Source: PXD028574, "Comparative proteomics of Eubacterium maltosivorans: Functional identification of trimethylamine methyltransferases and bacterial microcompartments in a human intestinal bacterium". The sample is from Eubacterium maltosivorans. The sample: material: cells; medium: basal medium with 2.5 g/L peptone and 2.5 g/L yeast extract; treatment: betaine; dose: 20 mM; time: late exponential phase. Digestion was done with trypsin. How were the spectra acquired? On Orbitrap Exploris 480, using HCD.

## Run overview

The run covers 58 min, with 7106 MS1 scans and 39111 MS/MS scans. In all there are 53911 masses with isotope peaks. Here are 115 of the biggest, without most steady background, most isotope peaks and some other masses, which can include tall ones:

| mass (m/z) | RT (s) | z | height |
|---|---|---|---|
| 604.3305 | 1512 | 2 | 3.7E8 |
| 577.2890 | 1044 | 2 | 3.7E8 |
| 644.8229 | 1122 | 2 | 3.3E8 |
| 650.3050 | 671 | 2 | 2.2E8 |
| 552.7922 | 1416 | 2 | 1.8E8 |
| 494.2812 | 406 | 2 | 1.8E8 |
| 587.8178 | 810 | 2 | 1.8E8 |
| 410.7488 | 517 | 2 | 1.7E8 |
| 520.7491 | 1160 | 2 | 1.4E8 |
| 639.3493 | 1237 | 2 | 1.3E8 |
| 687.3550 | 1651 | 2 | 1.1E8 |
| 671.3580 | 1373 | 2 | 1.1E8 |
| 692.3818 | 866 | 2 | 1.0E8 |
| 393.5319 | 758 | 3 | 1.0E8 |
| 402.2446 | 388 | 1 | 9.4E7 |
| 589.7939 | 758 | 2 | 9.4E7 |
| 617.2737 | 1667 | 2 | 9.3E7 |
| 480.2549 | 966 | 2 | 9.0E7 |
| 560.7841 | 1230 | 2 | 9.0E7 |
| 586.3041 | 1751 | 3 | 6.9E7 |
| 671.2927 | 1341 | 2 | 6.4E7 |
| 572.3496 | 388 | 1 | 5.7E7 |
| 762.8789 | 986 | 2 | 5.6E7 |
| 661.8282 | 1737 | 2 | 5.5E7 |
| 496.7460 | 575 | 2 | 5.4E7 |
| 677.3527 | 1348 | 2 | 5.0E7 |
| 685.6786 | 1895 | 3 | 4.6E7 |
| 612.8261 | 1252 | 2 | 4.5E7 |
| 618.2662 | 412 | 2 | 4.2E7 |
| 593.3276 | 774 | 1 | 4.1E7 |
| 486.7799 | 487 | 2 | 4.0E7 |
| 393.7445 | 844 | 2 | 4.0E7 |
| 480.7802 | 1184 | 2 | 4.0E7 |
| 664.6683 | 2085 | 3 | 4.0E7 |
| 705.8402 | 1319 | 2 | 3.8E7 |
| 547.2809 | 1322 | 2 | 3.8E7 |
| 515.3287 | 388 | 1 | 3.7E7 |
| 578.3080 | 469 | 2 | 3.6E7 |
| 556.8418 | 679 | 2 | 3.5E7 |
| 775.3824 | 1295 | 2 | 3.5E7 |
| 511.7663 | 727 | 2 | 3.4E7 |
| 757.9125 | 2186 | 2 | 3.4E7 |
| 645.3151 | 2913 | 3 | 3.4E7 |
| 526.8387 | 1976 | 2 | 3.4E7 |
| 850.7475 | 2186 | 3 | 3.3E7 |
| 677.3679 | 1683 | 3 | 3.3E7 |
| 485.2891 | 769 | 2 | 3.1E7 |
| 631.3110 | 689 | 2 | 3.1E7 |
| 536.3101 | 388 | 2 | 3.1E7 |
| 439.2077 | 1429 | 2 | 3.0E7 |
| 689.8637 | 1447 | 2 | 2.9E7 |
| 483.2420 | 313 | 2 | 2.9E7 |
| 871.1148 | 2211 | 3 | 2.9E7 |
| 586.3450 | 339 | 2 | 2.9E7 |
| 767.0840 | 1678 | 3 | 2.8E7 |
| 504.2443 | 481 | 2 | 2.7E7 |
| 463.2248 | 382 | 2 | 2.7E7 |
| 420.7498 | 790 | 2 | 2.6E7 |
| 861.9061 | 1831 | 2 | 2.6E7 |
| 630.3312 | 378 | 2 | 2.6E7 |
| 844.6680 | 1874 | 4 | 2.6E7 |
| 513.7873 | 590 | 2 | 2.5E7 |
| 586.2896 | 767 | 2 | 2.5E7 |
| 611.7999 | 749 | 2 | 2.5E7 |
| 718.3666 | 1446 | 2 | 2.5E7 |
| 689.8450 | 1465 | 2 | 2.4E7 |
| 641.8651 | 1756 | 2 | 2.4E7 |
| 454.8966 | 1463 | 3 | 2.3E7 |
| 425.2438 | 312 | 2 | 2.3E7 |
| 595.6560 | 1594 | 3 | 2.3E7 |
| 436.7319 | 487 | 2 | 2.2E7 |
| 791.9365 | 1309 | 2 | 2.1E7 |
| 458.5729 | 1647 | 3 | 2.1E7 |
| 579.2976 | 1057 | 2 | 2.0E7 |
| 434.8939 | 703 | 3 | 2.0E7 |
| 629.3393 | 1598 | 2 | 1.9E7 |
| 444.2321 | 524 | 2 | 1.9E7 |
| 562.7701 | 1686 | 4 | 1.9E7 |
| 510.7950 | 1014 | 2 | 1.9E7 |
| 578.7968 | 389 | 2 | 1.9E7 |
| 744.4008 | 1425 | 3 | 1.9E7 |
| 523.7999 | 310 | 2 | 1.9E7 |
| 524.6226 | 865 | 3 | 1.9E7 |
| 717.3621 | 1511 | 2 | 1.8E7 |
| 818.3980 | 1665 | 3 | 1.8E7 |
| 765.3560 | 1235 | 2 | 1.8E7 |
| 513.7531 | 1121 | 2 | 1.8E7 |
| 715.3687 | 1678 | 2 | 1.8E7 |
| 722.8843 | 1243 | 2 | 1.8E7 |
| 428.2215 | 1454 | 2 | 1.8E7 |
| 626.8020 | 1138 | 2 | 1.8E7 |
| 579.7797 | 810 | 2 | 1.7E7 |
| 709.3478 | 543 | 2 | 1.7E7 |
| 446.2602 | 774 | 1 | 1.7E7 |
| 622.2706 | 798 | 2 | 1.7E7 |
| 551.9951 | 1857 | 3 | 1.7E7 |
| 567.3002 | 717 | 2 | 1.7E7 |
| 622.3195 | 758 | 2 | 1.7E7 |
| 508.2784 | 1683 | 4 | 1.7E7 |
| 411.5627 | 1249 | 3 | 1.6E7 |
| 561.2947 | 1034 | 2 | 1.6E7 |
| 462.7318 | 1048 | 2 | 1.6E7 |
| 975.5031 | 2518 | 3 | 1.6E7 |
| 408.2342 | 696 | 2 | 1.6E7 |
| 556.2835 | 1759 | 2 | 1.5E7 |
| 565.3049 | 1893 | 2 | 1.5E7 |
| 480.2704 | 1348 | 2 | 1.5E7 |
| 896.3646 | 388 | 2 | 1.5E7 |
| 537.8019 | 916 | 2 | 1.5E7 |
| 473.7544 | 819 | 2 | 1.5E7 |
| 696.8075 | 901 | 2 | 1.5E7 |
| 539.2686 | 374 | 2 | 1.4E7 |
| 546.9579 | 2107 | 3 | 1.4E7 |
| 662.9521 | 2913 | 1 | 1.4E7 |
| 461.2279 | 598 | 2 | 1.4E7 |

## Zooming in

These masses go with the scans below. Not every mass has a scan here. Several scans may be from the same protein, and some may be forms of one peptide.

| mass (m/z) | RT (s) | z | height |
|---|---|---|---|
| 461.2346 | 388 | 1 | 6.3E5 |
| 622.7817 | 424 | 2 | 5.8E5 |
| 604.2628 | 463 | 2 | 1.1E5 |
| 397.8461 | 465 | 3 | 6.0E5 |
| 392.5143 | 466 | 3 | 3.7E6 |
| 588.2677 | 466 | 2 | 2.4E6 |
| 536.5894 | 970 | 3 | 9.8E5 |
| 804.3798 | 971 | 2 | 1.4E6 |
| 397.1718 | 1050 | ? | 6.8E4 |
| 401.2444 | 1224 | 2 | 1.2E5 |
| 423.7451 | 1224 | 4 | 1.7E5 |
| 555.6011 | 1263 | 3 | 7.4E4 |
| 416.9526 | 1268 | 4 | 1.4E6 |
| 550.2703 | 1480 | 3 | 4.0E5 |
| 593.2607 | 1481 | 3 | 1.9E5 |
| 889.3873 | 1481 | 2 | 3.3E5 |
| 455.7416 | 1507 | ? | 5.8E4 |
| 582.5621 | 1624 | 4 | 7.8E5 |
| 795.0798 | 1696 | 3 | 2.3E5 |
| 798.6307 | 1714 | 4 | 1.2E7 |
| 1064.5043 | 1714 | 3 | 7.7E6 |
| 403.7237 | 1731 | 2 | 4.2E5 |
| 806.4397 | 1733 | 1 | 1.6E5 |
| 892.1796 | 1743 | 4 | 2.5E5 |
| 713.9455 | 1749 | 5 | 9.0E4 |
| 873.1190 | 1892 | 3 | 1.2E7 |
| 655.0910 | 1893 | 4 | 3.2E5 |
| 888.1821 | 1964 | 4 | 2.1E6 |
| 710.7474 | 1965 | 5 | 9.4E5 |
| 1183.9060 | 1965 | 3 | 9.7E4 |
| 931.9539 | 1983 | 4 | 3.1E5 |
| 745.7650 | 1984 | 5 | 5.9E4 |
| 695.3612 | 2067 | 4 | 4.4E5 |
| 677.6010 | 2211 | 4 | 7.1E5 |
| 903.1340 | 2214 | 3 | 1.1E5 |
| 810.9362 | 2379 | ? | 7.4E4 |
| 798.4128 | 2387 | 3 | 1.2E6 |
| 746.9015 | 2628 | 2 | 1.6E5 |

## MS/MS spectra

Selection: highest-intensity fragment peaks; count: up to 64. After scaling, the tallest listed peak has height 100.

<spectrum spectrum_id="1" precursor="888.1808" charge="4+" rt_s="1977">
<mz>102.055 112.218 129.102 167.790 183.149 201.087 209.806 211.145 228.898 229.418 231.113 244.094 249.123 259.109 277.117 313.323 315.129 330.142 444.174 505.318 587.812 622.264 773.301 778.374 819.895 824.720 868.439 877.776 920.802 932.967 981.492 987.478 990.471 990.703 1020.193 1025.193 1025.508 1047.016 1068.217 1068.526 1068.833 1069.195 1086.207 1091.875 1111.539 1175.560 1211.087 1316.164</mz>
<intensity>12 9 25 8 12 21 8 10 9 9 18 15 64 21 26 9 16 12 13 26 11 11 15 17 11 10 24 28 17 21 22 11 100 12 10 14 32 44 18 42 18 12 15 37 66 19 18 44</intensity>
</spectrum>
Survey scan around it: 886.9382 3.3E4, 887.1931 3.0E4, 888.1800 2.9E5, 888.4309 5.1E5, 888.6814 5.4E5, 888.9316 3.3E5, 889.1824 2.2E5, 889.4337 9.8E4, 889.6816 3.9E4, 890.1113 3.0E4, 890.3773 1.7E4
Explained peaks:
m/z 505.32: y4
m/z 587.81: y10++
m/z 868.44: y14++
m/z 932.97: y15++
m/z 990.47: y16++
m/z 1047.02: y17++
m/z 1111.54: y18++
m/z 1175.56: y19++
m/z 1211.09: y20++
m/z 1316.16: y22++
m/z 877.78: y22+++
m/z 1025.19: y26+++
m/z 1091.88: y28+++
m/z 277.12: b2
m/z 129.10: y1-H2O
m/z 259.11: b2-H2O
m/z 330.14: b3-H2O
m/z 773.30: b7-H2O
m/z 102.06: a1
m/z 249.12: a2
m/z 183.15: int. PI-CO
m/z 201.09: int. AE
m/z 211.15: int. PI
m/z 244.09: int. EN
m/z 315.13: int. AEN
m/z 444.17: int. AENE
Best candidate: EFAENEAKPIAQEIDEEERFPQETVDKMVK
Confidence: fairly high
Could also be: none found

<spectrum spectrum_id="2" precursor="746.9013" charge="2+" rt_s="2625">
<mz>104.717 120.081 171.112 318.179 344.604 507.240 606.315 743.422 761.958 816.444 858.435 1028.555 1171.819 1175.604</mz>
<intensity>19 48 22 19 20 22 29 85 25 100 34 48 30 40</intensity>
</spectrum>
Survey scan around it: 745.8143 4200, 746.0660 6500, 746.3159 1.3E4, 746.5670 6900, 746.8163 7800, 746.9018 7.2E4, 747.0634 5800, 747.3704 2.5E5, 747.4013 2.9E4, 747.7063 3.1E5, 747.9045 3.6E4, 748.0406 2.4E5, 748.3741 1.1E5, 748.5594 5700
Explained peaks:
m/z 743.42: y6
m/z 858.44: y7
m/z 1028.56: y9
m/z 1175.60: y10
m/z 171.11: b2
m/z 318.18: b3
m/z 120.08: F immonium
Best candidate: VAFFGLDPNLMIR
Confidence: fairly high
Could also be: none found

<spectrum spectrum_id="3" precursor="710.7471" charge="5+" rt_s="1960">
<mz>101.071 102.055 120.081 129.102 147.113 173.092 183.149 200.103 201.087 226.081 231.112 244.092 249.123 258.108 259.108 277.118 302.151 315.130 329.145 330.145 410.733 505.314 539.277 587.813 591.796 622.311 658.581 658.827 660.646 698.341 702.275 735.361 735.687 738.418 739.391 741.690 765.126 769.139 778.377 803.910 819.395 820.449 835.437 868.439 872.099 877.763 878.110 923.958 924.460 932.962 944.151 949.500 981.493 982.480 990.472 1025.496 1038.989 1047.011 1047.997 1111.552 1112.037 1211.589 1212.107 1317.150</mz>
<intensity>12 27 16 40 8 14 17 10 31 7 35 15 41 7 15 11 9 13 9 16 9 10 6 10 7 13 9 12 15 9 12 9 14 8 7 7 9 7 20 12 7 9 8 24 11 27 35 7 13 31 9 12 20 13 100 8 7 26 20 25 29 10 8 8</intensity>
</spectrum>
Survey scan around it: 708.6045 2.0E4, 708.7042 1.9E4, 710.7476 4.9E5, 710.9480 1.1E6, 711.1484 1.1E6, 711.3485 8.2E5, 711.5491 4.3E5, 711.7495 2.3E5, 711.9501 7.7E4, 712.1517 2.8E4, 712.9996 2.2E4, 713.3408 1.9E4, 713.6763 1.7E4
Same neutral mass as scan 1, in a different charge state and at about the same time. Shared peaks include that scan's y4, y10++, y14++, y15++, y16++, y17++, y18++ and y22+++.
Explained peaks:
m/z 147.11: y1
m/z 505.31: y4
m/z 820.45: y7
m/z 410.73: y7++
m/z 949.50: y8
m/z 539.28: y9++
m/z 587.81: y10++
m/z 739.39: y12++
m/z 803.91: y13++
m/z 868.44: y14++
m/z 932.96: y15++
m/z 622.31: y15+++
m/z 990.47: y16++
m/z 660.65: y16+++
m/z 1047.01: y17++
m/z 698.34: y17+++
m/z 1111.55: y18++
m/z 877.76: y22+++
m/z 944.15: y24+++
m/z 277.12: b2
m/z 129.10: y1-H2O
m/z 923.96: y15-H2O++
m/z 924.46: y15-NH3++
m/z 259.11: b2-H2O
m/z 330.15: b3-H2O
m/z 702.28: b6-H2O
m/z 591.80: b11-H2O++
m/z 102.06: a1
m/z 249.12: a2
m/z 173.09: int. AE-CO
m/z 200.10: int. AQ
m/z 201.09: int. AE
m/z 226.08: int. EN-H2O
m/z 244.09: int. EN
m/z 258.11: int. QE
m/z 315.13: int. AEN
m/z 329.15: int. AQE
m/z 101.07: Q immonium
m/z 120.08: F immonium
Best candidate: EFAENEAKPIAQEIDEEERFPQETVDKMVK
Confidence: high
Could also be: none found

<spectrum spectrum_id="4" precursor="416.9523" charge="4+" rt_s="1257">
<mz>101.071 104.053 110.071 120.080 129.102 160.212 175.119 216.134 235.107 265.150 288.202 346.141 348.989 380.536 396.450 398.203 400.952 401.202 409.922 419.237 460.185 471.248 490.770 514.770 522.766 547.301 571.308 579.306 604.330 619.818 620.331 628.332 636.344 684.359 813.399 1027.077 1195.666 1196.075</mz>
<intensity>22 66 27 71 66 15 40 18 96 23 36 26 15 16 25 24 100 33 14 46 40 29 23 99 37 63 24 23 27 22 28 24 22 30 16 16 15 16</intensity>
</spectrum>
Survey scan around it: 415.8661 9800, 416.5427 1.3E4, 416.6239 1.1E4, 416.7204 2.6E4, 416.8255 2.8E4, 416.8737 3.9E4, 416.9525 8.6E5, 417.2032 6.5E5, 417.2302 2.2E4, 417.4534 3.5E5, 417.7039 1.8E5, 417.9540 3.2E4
Explained peaks:
m/z 175.12: y1
m/z 288.20: y2
m/z 419.24: y3
m/z 547.30: y4
m/z 684.36: y5
m/z 813.40: y6
m/z 471.25: y7++
m/z 514.77: y8++
m/z 571.31: y9++
m/z 628.33: y10++
m/z 398.20: y6-H2O++
m/z 619.82: y10-NH3++
m/z 346.14: b3-CH4SO
m/z 460.19: b4-CH4SO
m/z 400.95: parent-CH4SO++++
m/z 216.13: int. SK
m/z 101.07: Q immonium
m/z 104.05: M immonium
m/z 110.07: H immonium
m/z 120.08: F immonium
m/z 401.20: parent-CH4SO++++ isotope
Best candidate: M[Oxidation]DFNLSKEHQMLR
Confidence: high
Could also be: none found

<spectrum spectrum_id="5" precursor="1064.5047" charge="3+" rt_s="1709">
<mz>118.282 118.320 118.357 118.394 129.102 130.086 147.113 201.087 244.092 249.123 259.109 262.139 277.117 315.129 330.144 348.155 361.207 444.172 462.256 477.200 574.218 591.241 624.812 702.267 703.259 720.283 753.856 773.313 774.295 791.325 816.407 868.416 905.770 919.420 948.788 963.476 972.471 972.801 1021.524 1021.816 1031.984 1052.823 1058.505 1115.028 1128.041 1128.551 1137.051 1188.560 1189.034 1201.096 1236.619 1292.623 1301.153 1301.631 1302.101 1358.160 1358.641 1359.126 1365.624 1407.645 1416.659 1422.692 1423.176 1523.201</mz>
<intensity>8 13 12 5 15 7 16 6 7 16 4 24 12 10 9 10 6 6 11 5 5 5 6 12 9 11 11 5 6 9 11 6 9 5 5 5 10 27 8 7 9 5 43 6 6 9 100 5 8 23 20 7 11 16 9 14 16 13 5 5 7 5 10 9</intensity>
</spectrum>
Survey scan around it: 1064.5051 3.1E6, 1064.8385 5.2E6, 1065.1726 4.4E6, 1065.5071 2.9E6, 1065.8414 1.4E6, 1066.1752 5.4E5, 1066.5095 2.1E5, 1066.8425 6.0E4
Relative to scan 1, this peptide measures about 358.20 Da lighter. Shared peaks include scan 1's b2. Shifted by that mass, divided by the ion's charge: that scan's y4 to 147.11 (y1 here), y15++ to 753.86 (y12++ here), y20++ to 1031.98 (y17++ here), y22++ to 1137.05 (y19++ here), y28+++ to 972.47 (y25+++ here).
Explained peaks:
m/z 147.11: y1
m/z 262.14: y2
m/z 361.21: y3
m/z 462.26: y4
m/z 816.41: y7
m/z 963.48: y8
m/z 624.81: y10++
m/z 753.86: y12++
m/z 1031.98: y17++
m/z 1137.05: y19++
m/z 1201.10: y20++
m/z 1236.62: y21++
m/z 1301.15: y22++
m/z 1358.16: y23++
m/z 1422.69: y24++
m/z 948.79: y24+++
m/z 972.47: y25+++
m/z 277.12: b2
m/z 348.16: b3
m/z 477.20: b4
m/z 591.24: b5
m/z 720.28: b6
m/z 791.33: b7
m/z 919.42: b8
m/z 1115.03: b19++
m/z 1188.56: b20++
m/z 1365.62: b23++
m/z 1523.20: b26++
m/z 129.10: y1-H2O
m/z 130.09: y1-NH3
m/z 1128.04: y19-H2O++
m/z 1128.55: y19-NH3++
m/z 1292.62: y22-NH3++
m/z 259.11: b2-H2O
m/z 330.14: b3-H2O
m/z 574.22: b5-NH3
m/z 702.27: b6-H2O
m/z 703.26: b6-NH3
m/z 773.31: b7-H2O
m/z 774.30: b7-NH3
m/z 1407.65: b24-NH3++
m/z 249.12: a2
m/z 1058.51: parent-H2O+++
m/z 201.09: int. AE
m/z 244.09: int. EN
m/z 315.13: int. AEN
m/z 444.17: int. AENE
m/z 972.80: y25+++ isotope
Best candidate: EFAENEAKPIAQEIDEEERFPQETVDK
Confidence: high
Could also be: none found

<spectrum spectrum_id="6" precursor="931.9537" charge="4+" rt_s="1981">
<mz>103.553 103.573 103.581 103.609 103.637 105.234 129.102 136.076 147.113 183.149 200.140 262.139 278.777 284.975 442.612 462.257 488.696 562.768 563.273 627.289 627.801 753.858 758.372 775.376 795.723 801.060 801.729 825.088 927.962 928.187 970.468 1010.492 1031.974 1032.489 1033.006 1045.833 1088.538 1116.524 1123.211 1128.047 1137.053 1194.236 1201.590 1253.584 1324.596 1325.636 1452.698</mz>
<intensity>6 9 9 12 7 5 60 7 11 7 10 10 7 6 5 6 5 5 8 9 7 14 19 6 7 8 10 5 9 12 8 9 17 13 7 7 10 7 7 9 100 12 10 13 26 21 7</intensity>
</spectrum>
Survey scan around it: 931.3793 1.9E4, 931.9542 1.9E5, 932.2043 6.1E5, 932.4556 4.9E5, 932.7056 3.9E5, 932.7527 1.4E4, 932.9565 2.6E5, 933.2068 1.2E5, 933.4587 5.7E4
Against scan 5, the neutral mass is about 533.29 Da heavier. Recurring here: scan 5's y1, y2, y4, y12++, y17++ and y19++. Moved by the same mass: scan 5's b4 to 1010.49 (b8 here), b6 to 1253.58 (b10 here), b7 to 1324.60 (b11 here), b8 to 1452.70 (b12 here).
Explained peaks:
m/z 147.11: y1
m/z 262.14: y2
m/z 462.26: y4
m/z 753.86: y12++
m/z 1031.97: y17++
m/z 1088.54: y18++
m/z 1137.05: y19++
m/z 758.37: y19+++
m/z 801.06: y20+++
m/z 1116.52: y28+++
m/z 1010.49: b8
m/z 562.77: b9++
m/z 1253.58: b10
m/z 627.29: b10++
m/z 1324.60: b11
m/z 1452.70: b12
m/z 775.38: b13++
m/z 970.47: b24+++
m/z 129.10: y1-H2O
m/z 1128.05: y19-H2O++
m/z 200.14: int. AK
m/z 136.08: Y immonium
Best candidate: TLYREFAENEAKPIAQEIDEEERFPQETVDK
Confidence: fairly high
Could also be: none found

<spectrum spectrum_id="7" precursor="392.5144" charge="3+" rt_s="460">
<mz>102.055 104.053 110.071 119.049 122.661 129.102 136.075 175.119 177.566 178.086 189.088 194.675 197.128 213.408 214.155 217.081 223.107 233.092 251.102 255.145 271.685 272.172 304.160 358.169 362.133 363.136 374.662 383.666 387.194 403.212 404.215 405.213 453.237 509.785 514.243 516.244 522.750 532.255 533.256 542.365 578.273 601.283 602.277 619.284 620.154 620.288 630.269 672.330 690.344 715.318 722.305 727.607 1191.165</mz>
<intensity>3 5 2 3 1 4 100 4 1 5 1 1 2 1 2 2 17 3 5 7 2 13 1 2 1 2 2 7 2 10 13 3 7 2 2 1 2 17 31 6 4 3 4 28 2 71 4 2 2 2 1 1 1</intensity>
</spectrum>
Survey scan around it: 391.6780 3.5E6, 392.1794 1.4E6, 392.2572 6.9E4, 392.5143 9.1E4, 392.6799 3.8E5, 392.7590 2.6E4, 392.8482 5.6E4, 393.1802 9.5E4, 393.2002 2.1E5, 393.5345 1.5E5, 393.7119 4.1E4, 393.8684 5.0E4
Explained peaks:
m/z 175.12: y1
m/z 578.27: y5
m/z 358.17: y6++
m/z 522.75: y9++
m/z 102.06: E immonium
m/z 104.05: M immonium
m/z 110.07: H immonium
Best candidate: MSEIHGMSQR
Confidence: fairly high
Could also be: none found

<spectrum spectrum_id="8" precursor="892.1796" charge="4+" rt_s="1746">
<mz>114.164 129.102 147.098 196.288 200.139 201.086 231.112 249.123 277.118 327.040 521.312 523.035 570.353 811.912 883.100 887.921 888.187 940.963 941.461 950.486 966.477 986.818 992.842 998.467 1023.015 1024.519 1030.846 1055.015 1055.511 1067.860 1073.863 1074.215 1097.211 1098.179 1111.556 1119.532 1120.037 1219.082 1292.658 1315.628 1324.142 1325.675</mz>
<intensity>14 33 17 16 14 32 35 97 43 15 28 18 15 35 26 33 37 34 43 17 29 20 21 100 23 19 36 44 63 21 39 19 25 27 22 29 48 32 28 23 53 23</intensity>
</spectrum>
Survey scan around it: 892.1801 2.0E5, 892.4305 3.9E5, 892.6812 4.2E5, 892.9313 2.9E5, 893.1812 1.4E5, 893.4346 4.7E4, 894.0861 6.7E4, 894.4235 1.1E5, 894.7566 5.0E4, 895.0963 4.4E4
Compared with scan 3, this peptide measures about 15.99 Da heavier. The peaks in common include scan 3's b2. Moved by the same mass, divided by the ion's charge: scan 3's y4 to 521.31, y13++ to 811.91, y15++ to 940.96, y16++ to 998.47, y17++ to 1055.02.
Explained peaks:
m/z 521.31: y4
m/z 811.91: y13++
m/z 940.96: y15++
m/z 998.47: y16++
m/z 1055.02: y17++
m/z 1119.53: y18++
m/z 1219.08: y20++
m/z 1324.14: y22++
m/z 883.10: y22+++
m/z 1097.21: y28+++
m/z 277.12: b2
m/z 129.10: y1-H2O
m/z 1023.02: y17-CH4SO++
m/z 1315.63: y22-NH3++
m/z 249.12: a2
m/z 887.92: parent-NH3++++
m/z 200.14: int. AK
m/z 201.09: int. AE
m/z 941.46: y15++ isotope
m/z 1055.51: y17++ isotope
m/z 1120.04: y18++ isotope
Best candidate: EFAENEAKPIAQEIDEEERFPQETVDKM[Oxidation]VK
Confidence: fairly high
Could also be: none found

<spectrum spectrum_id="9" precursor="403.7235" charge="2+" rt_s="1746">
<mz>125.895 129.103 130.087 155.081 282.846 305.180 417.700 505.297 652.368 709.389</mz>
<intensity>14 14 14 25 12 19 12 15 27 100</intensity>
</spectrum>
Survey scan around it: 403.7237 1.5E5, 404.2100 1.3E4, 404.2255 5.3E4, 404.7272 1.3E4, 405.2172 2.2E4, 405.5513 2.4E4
Explained peaks:
m/z 305.18: y3
m/z 505.30: y5
m/z 652.37: y6
m/z 709.39: y7
m/z 155.08: b2
m/z 129.10: y1-H2O
m/z 130.09: y1-NH3
Best candidate: PGFSIGTK
Confidence: high
Could also be: none found

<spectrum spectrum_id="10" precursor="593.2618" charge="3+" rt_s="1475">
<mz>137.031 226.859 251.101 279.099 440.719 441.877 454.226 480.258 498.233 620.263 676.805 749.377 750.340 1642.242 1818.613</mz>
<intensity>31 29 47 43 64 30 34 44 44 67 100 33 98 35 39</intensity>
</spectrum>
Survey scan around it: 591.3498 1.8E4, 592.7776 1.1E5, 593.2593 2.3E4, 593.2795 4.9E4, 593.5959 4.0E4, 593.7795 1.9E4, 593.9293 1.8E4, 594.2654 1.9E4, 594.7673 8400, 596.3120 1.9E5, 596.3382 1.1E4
Explained peaks:
m/z 440.72: y6++
m/z 498.23: y7++
m/z 620.26: y9++
m/z 676.81: y10++
m/z 750.34: y11++
m/z 279.10: b2
m/z 251.10: a2
Best candidate: DYFLEDDYEQERR
Confidence: fairly high
Could also be: none found

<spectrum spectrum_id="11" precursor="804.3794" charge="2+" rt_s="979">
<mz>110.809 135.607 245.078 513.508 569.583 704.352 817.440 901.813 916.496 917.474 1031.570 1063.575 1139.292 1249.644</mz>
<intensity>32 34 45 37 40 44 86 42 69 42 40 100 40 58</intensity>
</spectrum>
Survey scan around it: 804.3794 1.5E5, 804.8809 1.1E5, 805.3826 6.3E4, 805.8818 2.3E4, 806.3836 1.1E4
Explained peaks:
m/z 704.35: y6
m/z 817.44: y7
m/z 916.50: y8
m/z 1063.58: y9
m/z 1249.64: y11
m/z 245.08: b2
Best candidate: DENGEFVLNEEGKK
Confidence: fairly high
Could also be: none found

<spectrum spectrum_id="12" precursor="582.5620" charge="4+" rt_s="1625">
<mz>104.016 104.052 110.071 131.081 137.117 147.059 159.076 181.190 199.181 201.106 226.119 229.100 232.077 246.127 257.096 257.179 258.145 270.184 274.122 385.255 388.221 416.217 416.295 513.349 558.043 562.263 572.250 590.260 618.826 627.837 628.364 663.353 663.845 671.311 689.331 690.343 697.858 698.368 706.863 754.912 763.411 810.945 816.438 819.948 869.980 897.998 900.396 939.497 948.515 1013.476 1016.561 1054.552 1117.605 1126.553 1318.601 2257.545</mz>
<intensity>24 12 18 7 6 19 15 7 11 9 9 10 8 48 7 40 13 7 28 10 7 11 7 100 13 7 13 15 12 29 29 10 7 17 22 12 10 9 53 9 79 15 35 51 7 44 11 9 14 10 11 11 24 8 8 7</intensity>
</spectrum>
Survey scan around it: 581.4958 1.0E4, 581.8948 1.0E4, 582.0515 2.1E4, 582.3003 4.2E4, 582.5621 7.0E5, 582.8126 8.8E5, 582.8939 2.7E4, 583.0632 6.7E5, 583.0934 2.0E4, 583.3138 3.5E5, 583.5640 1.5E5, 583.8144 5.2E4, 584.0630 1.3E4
Explained peaks:
m/z 416.30: y3
m/z 513.35: y4
m/z 257.18: y4++
m/z 816.44: y7
m/z 1016.56: y9
m/z 1117.61: y10
m/z 627.84: y11++
m/z 663.35: y12++
m/z 706.86: y13++
m/z 763.41: y14++
m/z 819.95: y15++
m/z 898.00: y17++
m/z 948.52: y18++
m/z 274.12: b2
m/z 590.26: b6
m/z 689.33: b7
m/z 618.83: y11-H2O++
m/z 697.86: y13-H2O++
m/z 810.95: y15-H2O++
m/z 572.25: b6-H2O
m/z 671.31: b7-H2O
m/z 246.13: a2
m/z 562.26: a6
m/z 131.08: int. GT-CO
m/z 159.08: int. GT
m/z 232.08: int. C[Propionamide]G
m/z 258.15: int. TGV
m/z 104.05: M immonium
m/z 110.07: H immonium
Best candidate: VC[Propionamide]GTTGVILSAHTSLGMDPIRK
Confidence: medium
Could also be: none found

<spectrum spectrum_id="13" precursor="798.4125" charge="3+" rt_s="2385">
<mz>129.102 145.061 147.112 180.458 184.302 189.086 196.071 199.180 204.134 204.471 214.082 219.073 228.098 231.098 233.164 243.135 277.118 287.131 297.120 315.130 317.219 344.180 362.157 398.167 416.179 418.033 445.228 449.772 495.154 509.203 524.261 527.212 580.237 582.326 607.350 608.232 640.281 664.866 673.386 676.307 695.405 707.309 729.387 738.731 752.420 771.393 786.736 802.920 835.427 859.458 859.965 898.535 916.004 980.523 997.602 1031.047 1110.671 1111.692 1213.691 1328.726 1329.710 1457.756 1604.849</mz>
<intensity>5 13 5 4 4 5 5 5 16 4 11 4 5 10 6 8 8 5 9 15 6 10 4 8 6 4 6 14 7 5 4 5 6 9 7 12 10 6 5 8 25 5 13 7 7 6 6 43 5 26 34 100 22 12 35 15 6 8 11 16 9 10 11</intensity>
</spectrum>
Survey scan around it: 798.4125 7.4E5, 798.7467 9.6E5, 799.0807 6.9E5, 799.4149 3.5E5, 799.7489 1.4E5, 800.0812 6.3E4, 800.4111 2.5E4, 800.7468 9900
Explained peaks:
m/z 147.11: y1
m/z 204.13: y2
m/z 317.22: y3
m/z 673.39: y6
m/z 898.54: y8
m/z 449.77: y8++
m/z 997.60: y9
m/z 1110.67: y10
m/z 1213.69: y11
m/z 607.35: y11++
m/z 1328.73: y12
m/z 664.87: y12++
m/z 1457.76: y13
m/z 729.39: y13++
m/z 1604.85: y14
m/z 802.92: y14++
m/z 859.46: y15++
m/z 916.00: y16++
m/z 980.52: y17++
m/z 1031.05: y18++
m/z 145.06: b2
m/z 676.31: b7
m/z 129.10: y1-H2O
m/z 214.08: b3-H2O
m/z 315.13: b4-H2O
m/z 416.18: b5-H2O
m/z 771.39: b8-H2O
m/z 189.09: int. ST
m/z 231.10: int. TE
m/z 243.14: int. EL
m/z 277.12: int. FE
m/z 344.18: int. TEL
m/z 445.23: int. TTEL
m/z 495.15: int. FEDC
m/z 582.33: int. PKENL
m/z 695.41: int. PKENLL
m/z 859.97: y15++ isotope
Best candidate: GSSTTELIFEDCIVPKENLLGK
Confidence: high
Could also be: none found

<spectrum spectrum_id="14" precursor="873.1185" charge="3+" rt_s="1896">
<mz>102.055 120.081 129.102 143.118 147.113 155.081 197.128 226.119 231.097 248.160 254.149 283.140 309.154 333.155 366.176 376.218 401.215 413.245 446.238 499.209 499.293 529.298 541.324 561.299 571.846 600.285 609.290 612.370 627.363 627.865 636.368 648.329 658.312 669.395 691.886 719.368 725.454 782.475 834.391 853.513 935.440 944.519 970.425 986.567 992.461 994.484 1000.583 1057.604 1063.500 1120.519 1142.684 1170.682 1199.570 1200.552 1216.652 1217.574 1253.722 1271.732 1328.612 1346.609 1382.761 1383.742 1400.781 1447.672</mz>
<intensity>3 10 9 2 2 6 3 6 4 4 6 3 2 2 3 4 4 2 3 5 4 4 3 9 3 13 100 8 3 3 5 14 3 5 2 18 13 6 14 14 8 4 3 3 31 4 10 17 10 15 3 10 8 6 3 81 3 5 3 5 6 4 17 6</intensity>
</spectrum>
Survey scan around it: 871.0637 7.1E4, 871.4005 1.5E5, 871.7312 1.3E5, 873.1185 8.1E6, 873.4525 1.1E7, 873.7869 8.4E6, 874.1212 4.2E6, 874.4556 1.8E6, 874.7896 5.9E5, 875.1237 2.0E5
Explained peaks:
m/z 147.11: y1
m/z 248.16: y2
m/z 376.22: y3
m/z 561.30: y5
m/z 648.33: y6
m/z 719.37: y7
m/z 834.39: y8
m/z 935.44: y9
m/z 992.46: y10
m/z 1063.50: y11
m/z 1120.52: y12
m/z 1217.57: y13
m/z 609.29: y13++
m/z 1346.61: y14
m/z 1447.67: y15
m/z 612.37: b6
m/z 725.45: b7
m/z 782.48: b8
m/z 853.51: b9
m/z 1000.58: b10
m/z 1057.60: b11
m/z 1170.68: b12
m/z 1271.73: b13
m/z 636.37: b13++
m/z 1400.78: b14
m/z 129.10: y1-H2O
m/z 1199.57: y13-H2O
m/z 1200.55: y13-NH3
m/z 600.29: y13-H2O++
m/z 1328.61: y14-H2O
m/z 994.48: y21-H2O++
m/z 1253.72: b13-H2O
m/z 627.36: b13-H2O++
m/z 1382.76: b14-H2O
m/z 1383.74: b14-NH3
m/z 691.89: b14-H2O++
m/z 1142.68: a12
m/z 155.08: int. PG
m/z 226.12: int. PGA
m/z 231.10: int. TE
m/z 283.14: int. PGAG
m/z 333.16: int. GAFG
m/z 102.06: E immonium
m/z 120.08: F immonium
m/z 627.87: b13-H2O++ isotope
Best candidate: LAKGELLGAFGLTEPGAGTDASGQQTK
Confidence: high
Could also be: none found

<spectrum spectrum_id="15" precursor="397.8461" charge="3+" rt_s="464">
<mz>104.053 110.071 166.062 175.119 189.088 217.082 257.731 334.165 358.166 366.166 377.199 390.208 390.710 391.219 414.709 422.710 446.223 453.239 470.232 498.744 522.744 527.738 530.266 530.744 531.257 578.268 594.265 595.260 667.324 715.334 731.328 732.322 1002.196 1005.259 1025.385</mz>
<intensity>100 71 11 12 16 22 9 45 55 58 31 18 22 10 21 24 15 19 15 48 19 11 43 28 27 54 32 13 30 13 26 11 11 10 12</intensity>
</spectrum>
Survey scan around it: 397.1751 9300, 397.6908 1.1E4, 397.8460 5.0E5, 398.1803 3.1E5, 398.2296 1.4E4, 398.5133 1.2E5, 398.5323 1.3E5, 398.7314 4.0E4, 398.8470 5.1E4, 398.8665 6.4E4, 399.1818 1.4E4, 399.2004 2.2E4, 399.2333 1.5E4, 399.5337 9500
Relative to scan 7, this peptide measures about 16.00 Da heavier. Recurring here: that scan's y1. Moved by the same mass, divided by the ion's charge: scan 7's y5 to 594.27, y6++ to 366.17, y9++ to 530.74.
Explained peaks:
m/z 175.12: y1
m/z 390.21: y3
m/z 594.27: y5
m/z 731.33: y6
m/z 366.17: y6++
m/z 422.71: y7++
m/z 530.74: y9++
m/z 530.27: y5-CH4SO
m/z 667.32: y6-CH4SO
m/z 334.17: y6-CH4SO++
m/z 390.71: y7-CH4SO++
m/z 498.74: y9-CH4SO++
m/z 104.05: M immonium
m/z 110.07: H immonium
Best candidate: MSEIHGM[Oxidation]SQR
Confidence: medium
Could also be: M[Oxidation]SEIHGMSQR [very low]
Positional isomers that this scan does not fully resolve.

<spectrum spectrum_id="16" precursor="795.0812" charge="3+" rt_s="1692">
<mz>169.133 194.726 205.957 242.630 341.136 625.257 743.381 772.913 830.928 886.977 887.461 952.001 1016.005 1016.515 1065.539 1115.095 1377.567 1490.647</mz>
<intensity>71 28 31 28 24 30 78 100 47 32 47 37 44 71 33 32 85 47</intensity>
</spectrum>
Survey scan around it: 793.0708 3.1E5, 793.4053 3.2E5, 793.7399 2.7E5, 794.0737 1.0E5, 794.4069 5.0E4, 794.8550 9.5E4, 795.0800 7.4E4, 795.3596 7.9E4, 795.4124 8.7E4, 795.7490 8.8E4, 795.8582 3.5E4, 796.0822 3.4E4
Explained peaks:
m/z 772.91: y14++
m/z 886.98: y16++
m/z 1016.01: y18++
m/z 1065.54: y19++
m/z 1016.52: y18++ isotope
Best candidate: GVPVEEIDPQDNFIGLGRGDKK
Confidence: low
Could also be: none found

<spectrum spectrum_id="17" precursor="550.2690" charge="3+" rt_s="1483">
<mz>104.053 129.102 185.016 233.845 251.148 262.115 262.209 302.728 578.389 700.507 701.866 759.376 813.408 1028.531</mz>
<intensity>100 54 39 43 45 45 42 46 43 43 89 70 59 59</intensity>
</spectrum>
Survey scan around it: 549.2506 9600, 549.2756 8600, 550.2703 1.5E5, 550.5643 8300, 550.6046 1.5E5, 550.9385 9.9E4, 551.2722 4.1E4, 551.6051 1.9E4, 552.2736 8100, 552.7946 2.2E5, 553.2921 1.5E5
Explained peaks:
m/z 813.41: y6
m/z 1028.53: y8
m/z 701.87: y11++
m/z 759.38: y12++
m/z 104.05: M immonium
Best candidate: MDFNLSKEHQMLR
Confidence: fairly high
Could also be: none found

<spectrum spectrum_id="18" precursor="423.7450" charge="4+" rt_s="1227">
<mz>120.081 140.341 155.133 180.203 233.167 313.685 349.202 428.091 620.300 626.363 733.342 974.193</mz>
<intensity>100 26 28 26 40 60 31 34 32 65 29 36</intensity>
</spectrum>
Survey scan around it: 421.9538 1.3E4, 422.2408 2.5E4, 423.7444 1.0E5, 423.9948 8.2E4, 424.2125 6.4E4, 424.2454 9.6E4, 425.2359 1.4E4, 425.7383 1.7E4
Explained peaks:
m/z 626.36: y5
m/z 313.69: y5++
m/z 349.20: y6++
m/z 233.17: a2
m/z 120.08: F immonium
Best candidate: FIDKLHAAVAPEKPR
Confidence: low
Could also be: none found

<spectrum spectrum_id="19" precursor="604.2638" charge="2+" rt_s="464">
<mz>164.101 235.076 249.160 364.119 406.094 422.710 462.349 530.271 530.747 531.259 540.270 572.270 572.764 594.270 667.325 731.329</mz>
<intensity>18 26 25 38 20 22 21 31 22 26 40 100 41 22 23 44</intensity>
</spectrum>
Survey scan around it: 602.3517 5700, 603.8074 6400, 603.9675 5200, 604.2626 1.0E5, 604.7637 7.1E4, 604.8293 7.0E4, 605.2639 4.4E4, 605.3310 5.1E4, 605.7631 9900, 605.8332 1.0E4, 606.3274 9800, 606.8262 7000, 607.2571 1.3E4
Explained peaks:
m/z 594.27: y5
m/z 731.33: y6
m/z 422.71: y7++
m/z 530.75: y9++
m/z 235.08: b2
m/z 364.12: b3
m/z 530.27: y5-CH4SO
m/z 667.33: y6-CH4SO
m/z 572.27: parent-CH4SO++
Best candidate: M[Oxidation]SEIHGM[Oxidation]SQR
Confidence: high
Could also be: none found

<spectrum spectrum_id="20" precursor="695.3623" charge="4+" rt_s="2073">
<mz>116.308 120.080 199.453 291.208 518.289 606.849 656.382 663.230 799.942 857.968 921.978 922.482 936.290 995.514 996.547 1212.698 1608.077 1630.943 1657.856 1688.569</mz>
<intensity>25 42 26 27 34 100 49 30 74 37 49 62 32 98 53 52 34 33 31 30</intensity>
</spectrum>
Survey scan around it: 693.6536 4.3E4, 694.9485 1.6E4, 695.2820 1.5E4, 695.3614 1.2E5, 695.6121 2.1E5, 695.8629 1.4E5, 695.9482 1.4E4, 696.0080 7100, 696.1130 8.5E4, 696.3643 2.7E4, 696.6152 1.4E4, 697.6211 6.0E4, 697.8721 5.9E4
Explained peaks:
m/z 518.29: y5
m/z 1212.70: y11
m/z 606.85: y11++
m/z 656.38: y12++
m/z 799.94: y14++
m/z 921.98: y16++
m/z 995.51: y17++
m/z 120.08: F immonium
m/z 922.48: y16++ isotope
Best candidate: GSSTTELIFEDC[Propionamide]IVPKENLLGKEGK
Confidence: low
Could also be: none found

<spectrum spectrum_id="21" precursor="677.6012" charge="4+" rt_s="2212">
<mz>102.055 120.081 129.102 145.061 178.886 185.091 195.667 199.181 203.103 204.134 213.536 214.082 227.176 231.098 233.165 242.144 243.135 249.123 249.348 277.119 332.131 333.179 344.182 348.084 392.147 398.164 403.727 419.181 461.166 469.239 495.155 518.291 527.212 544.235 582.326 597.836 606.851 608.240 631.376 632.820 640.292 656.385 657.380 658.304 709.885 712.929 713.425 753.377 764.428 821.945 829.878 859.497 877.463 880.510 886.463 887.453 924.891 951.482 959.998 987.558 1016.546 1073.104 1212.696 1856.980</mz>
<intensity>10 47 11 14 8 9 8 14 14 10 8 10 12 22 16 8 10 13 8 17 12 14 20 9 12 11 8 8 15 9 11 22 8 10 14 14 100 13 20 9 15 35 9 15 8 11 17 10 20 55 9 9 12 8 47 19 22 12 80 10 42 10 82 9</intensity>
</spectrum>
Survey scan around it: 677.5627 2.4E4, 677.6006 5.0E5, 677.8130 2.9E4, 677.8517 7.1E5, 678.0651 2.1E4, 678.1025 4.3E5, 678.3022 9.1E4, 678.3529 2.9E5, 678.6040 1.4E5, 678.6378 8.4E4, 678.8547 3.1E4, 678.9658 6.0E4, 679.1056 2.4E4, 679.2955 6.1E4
Relative to scan 13, the neutral mass is about 314.16 Da heavier. The peaks in common include that scan's b2 and y2. Moved by the same mass, divided by the ion's charge: that scan's y3 to 631.38 (y6 here), y6 to 987.56 (y9 here), y8 to 1212.70 (y11 here), y8++ to 606.85 (y11++ here), y11++ to 764.43 (y14++ here).
Explained peaks:
m/z 204.13: y2
m/z 333.18: y3
m/z 518.29: y5
m/z 631.38: y6
m/z 987.56: y9
m/z 1212.70: y11
m/z 606.85: y11++
m/z 656.39: y12++
m/z 712.93: y13++
m/z 764.43: y14++
m/z 821.95: y15++
m/z 886.46: y16++
m/z 960.00: y17++
m/z 1016.55: y18++
m/z 1073.10: y19++
m/z 145.06: b2
m/z 129.10: y1-H2O
m/z 597.84: y11-H2O++
m/z 877.46: y16-H2O++
m/z 951.48: y17-NH3++
m/z 214.08: b3-H2O
m/z 658.30: b7-H2O
m/z 185.09: int. TT-H2O
m/z 199.18: int. LI-CO
m/z 203.10: int. TT
m/z 227.18: int. LI
m/z 231.10: int. TE
m/z 243.14: int. EL
m/z 249.12: int. FE-CO
m/z 277.12: int. FE
m/z 344.18: int. TEL
m/z 348.08: int. EDC
m/z 392.15: int. FED
m/z 469.24: int. PKEN
m/z 495.16: int. FEDC
m/z 582.33: int. PKENL
m/z 102.06: E immonium
m/z 120.08: F immonium
m/z 713.43: y13++ isotope
Best candidate: GSSTTELIFEDCIVPKENLLGKEGK
Confidence: high
Could also be: none found

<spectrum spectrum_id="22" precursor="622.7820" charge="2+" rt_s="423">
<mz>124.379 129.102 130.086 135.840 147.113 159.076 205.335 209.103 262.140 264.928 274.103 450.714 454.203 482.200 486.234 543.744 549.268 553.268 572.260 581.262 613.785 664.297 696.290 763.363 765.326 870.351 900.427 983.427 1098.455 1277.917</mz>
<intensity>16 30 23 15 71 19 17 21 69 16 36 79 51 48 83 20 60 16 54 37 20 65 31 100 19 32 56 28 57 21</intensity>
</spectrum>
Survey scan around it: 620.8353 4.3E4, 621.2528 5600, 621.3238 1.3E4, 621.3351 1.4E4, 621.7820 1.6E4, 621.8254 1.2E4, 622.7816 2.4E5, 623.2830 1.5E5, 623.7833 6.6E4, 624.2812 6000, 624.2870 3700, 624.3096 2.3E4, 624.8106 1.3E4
Explained peaks:
m/z 147.11: y1
m/z 262.14: y2
m/z 549.27: y4
m/z 664.30: y5
m/z 763.36: y6
m/z 900.43: y7
m/z 450.71: y7++
m/z 486.23: y8++
m/z 543.74: y9++
m/z 572.26: y10++
m/z 159.08: b2
m/z 274.10: b3
m/z 482.20: b5
m/z 581.26: b6
m/z 696.29: b7
m/z 870.35: b8
m/z 983.43: b9
m/z 1098.46: b10
m/z 129.10: y1-H2O
m/z 130.09: y1-NH3
m/z 454.20: a5
m/z 613.79: parent-H2O++
m/z 209.10: int. AH
Best candidate: TGDAHVDC[Propionamide]LDK
Confidence: fairly high
Could also be: none found

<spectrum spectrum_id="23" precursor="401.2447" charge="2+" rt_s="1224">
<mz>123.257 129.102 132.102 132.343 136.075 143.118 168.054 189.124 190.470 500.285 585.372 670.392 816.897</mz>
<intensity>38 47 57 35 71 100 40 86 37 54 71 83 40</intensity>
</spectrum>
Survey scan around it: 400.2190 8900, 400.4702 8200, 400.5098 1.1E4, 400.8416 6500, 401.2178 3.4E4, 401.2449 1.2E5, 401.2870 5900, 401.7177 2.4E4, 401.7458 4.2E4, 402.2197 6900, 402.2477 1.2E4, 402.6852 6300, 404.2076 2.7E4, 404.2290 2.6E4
Explained peaks:
m/z 132.10: y1
m/z 189.12: y2
m/z 500.29: b4
m/z 670.39: b6
Best candidate: LRETLGL
Confidence: fairly high
Could also be: none found

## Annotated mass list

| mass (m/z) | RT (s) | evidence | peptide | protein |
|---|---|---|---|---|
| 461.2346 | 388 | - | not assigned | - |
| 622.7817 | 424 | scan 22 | TGDAHVDC[Propionamide]LDK | folD |
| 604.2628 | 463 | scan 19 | M[Oxidation]SEIHGM[Oxidation]SQR | Indolepyruvate oxidoreductase subunit beta (A0A4P9C4P7) |
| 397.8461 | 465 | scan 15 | MSEIHGM[Oxidation]SQR (site uncertain) | Indolepyruvate oxidoreductase subunit beta (A0A4P9C4P7) |
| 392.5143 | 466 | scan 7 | MSEIHGMSQR | Indolepyruvate oxidoreductase subunit beta (A0A4P9C4P7) |
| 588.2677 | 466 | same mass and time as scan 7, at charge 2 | MSEIHGMSQR | Indolepyruvate oxidoreductase subunit beta (A0A4P9C4P7) |
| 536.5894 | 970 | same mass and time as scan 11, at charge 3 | DENGEFVLNEEGKK | folD |
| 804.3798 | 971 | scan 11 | DENGEFVLNEEGKK | folD |
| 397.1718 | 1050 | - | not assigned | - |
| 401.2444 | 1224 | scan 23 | LRETLGL | aroD |
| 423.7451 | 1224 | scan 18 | FIDKLHAAVAPEKPR (uncertain) | gshAB, if the peptide is right |
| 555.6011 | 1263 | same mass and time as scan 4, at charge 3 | M[Oxidation]DFNLSKEHQMLR | Acyl-CoA dehydrogenase (A0A4P9CAK9) |
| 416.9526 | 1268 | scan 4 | M[Oxidation]DFNLSKEHQMLR | Acyl-CoA dehydrogenase (A0A4P9CAK9) |
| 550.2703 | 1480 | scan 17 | MDFNLSKEHQMLR | Acyl-CoA dehydrogenase (A0A4P9CAK9) |
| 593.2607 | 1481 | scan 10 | DYFLEDDYEQERR | aroD |
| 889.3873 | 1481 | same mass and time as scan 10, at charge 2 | DYFLEDDYEQERR | aroD |
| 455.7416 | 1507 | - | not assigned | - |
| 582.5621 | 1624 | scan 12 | VC[Propionamide]GTTGVILSAHTSLGMDPIRK (uncertain) | Acyl-CoA dehydrogenase (A0A4P9CAK9), if the peptide is right |
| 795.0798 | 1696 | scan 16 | GVPVEEIDPQDNFIGLGRGDKK (uncertain) | gshAB, if the peptide is right |
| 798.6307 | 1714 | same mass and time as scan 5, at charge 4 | EFAENEAKPIAQEIDEEERFPQETVDK | Acyl-CoA dehydrogenase (A0A4P9CAK9) |
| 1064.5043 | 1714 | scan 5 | EFAENEAKPIAQEIDEEERFPQETVDK | Acyl-CoA dehydrogenase (A0A4P9CAK9) |
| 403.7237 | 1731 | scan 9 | PGFSIGTK | Acyl-CoA dehydrogenase (A0A4P9CAK9) |
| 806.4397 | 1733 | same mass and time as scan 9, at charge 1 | PGFSIGTK | Acyl-CoA dehydrogenase (A0A4P9CAK9) |
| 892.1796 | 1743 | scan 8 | EFAENEAKPIAQEIDEEERFPQETVDKM[Oxidation]VK | Acyl-CoA dehydrogenase (A0A4P9CAK9) |
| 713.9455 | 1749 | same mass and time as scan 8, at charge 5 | EFAENEAKPIAQEIDEEERFPQETVDKM[Oxidation]VK | Acyl-CoA dehydrogenase (A0A4P9CAK9) |
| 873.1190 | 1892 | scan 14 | LAKGELLGAFGLTEPGAGTDASGQQTK | Acyl-CoA dehydrogenase (A0A4P9CAK9) |
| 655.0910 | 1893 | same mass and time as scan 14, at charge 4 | LAKGELLGAFGLTEPGAGTDASGQQTK | Acyl-CoA dehydrogenase (A0A4P9CAK9) |
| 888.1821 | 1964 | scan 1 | EFAENEAKPIAQEIDEEERFPQETVDKMVK | Acyl-CoA dehydrogenase (A0A4P9CAK9) |
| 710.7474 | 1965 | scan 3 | EFAENEAKPIAQEIDEEERFPQETVDKMVK | Acyl-CoA dehydrogenase (A0A4P9CAK9) |
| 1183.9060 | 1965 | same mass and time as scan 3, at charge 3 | EFAENEAKPIAQEIDEEERFPQETVDKMVK | Acyl-CoA dehydrogenase (A0A4P9CAK9) |
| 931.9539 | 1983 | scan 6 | TLYREFAENEAKPIAQEIDEEERFPQETVDK | Acyl-CoA dehydrogenase (A0A4P9CAK9) |
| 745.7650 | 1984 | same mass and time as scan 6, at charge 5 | TLYREFAENEAKPIAQEIDEEERFPQETVDK | Acyl-CoA dehydrogenase (A0A4P9CAK9) |
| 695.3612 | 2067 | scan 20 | GSSTTELIFEDC[Propionamide]IVPKENLLGKEGK (only a guess) | Acyl-CoA dehydrogenase (A0A4P9CAK9), if the peptide is right |
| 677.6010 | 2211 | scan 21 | GSSTTELIFEDCIVPKENLLGKEGK | Acyl-CoA dehydrogenase (A0A4P9CAK9) |
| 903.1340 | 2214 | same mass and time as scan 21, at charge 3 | GSSTTELIFEDCIVPKENLLGKEGK | Acyl-CoA dehydrogenase (A0A4P9CAK9) |
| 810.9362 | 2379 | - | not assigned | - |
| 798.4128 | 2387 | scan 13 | GSSTTELIFEDCIVPKENLLGK | Acyl-CoA dehydrogenase (A0A4P9CAK9) |
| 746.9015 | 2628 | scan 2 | VAFFGLDPNLMIR | gshAB |

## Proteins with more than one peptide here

- Scans 1, 3, 4, 5, 6, 8, 9, 13, 14, 17 and 21: 8 peptides of Acyl-CoA dehydrogenase (CPZ25_015210, A0A4P9CAK9). These scans cover residues 1-47, 114-140, 191-198 and 206-230 of its 379 residues. Scans 12 and 20 may belong here too.
- Scans 10 and 23: 2 peptides of 3-dehydroquinate dehydratase (aroD, A0A4P9CAX8). These scans cover residues 41-53 and 232-238 of its 238 residues.
- Scans 11 and 22: 2 peptides of Bifunctional protein FolD (folD, A0A4P9CB19). These scans cover residues 237-250 and 253-263 of its 300 residues.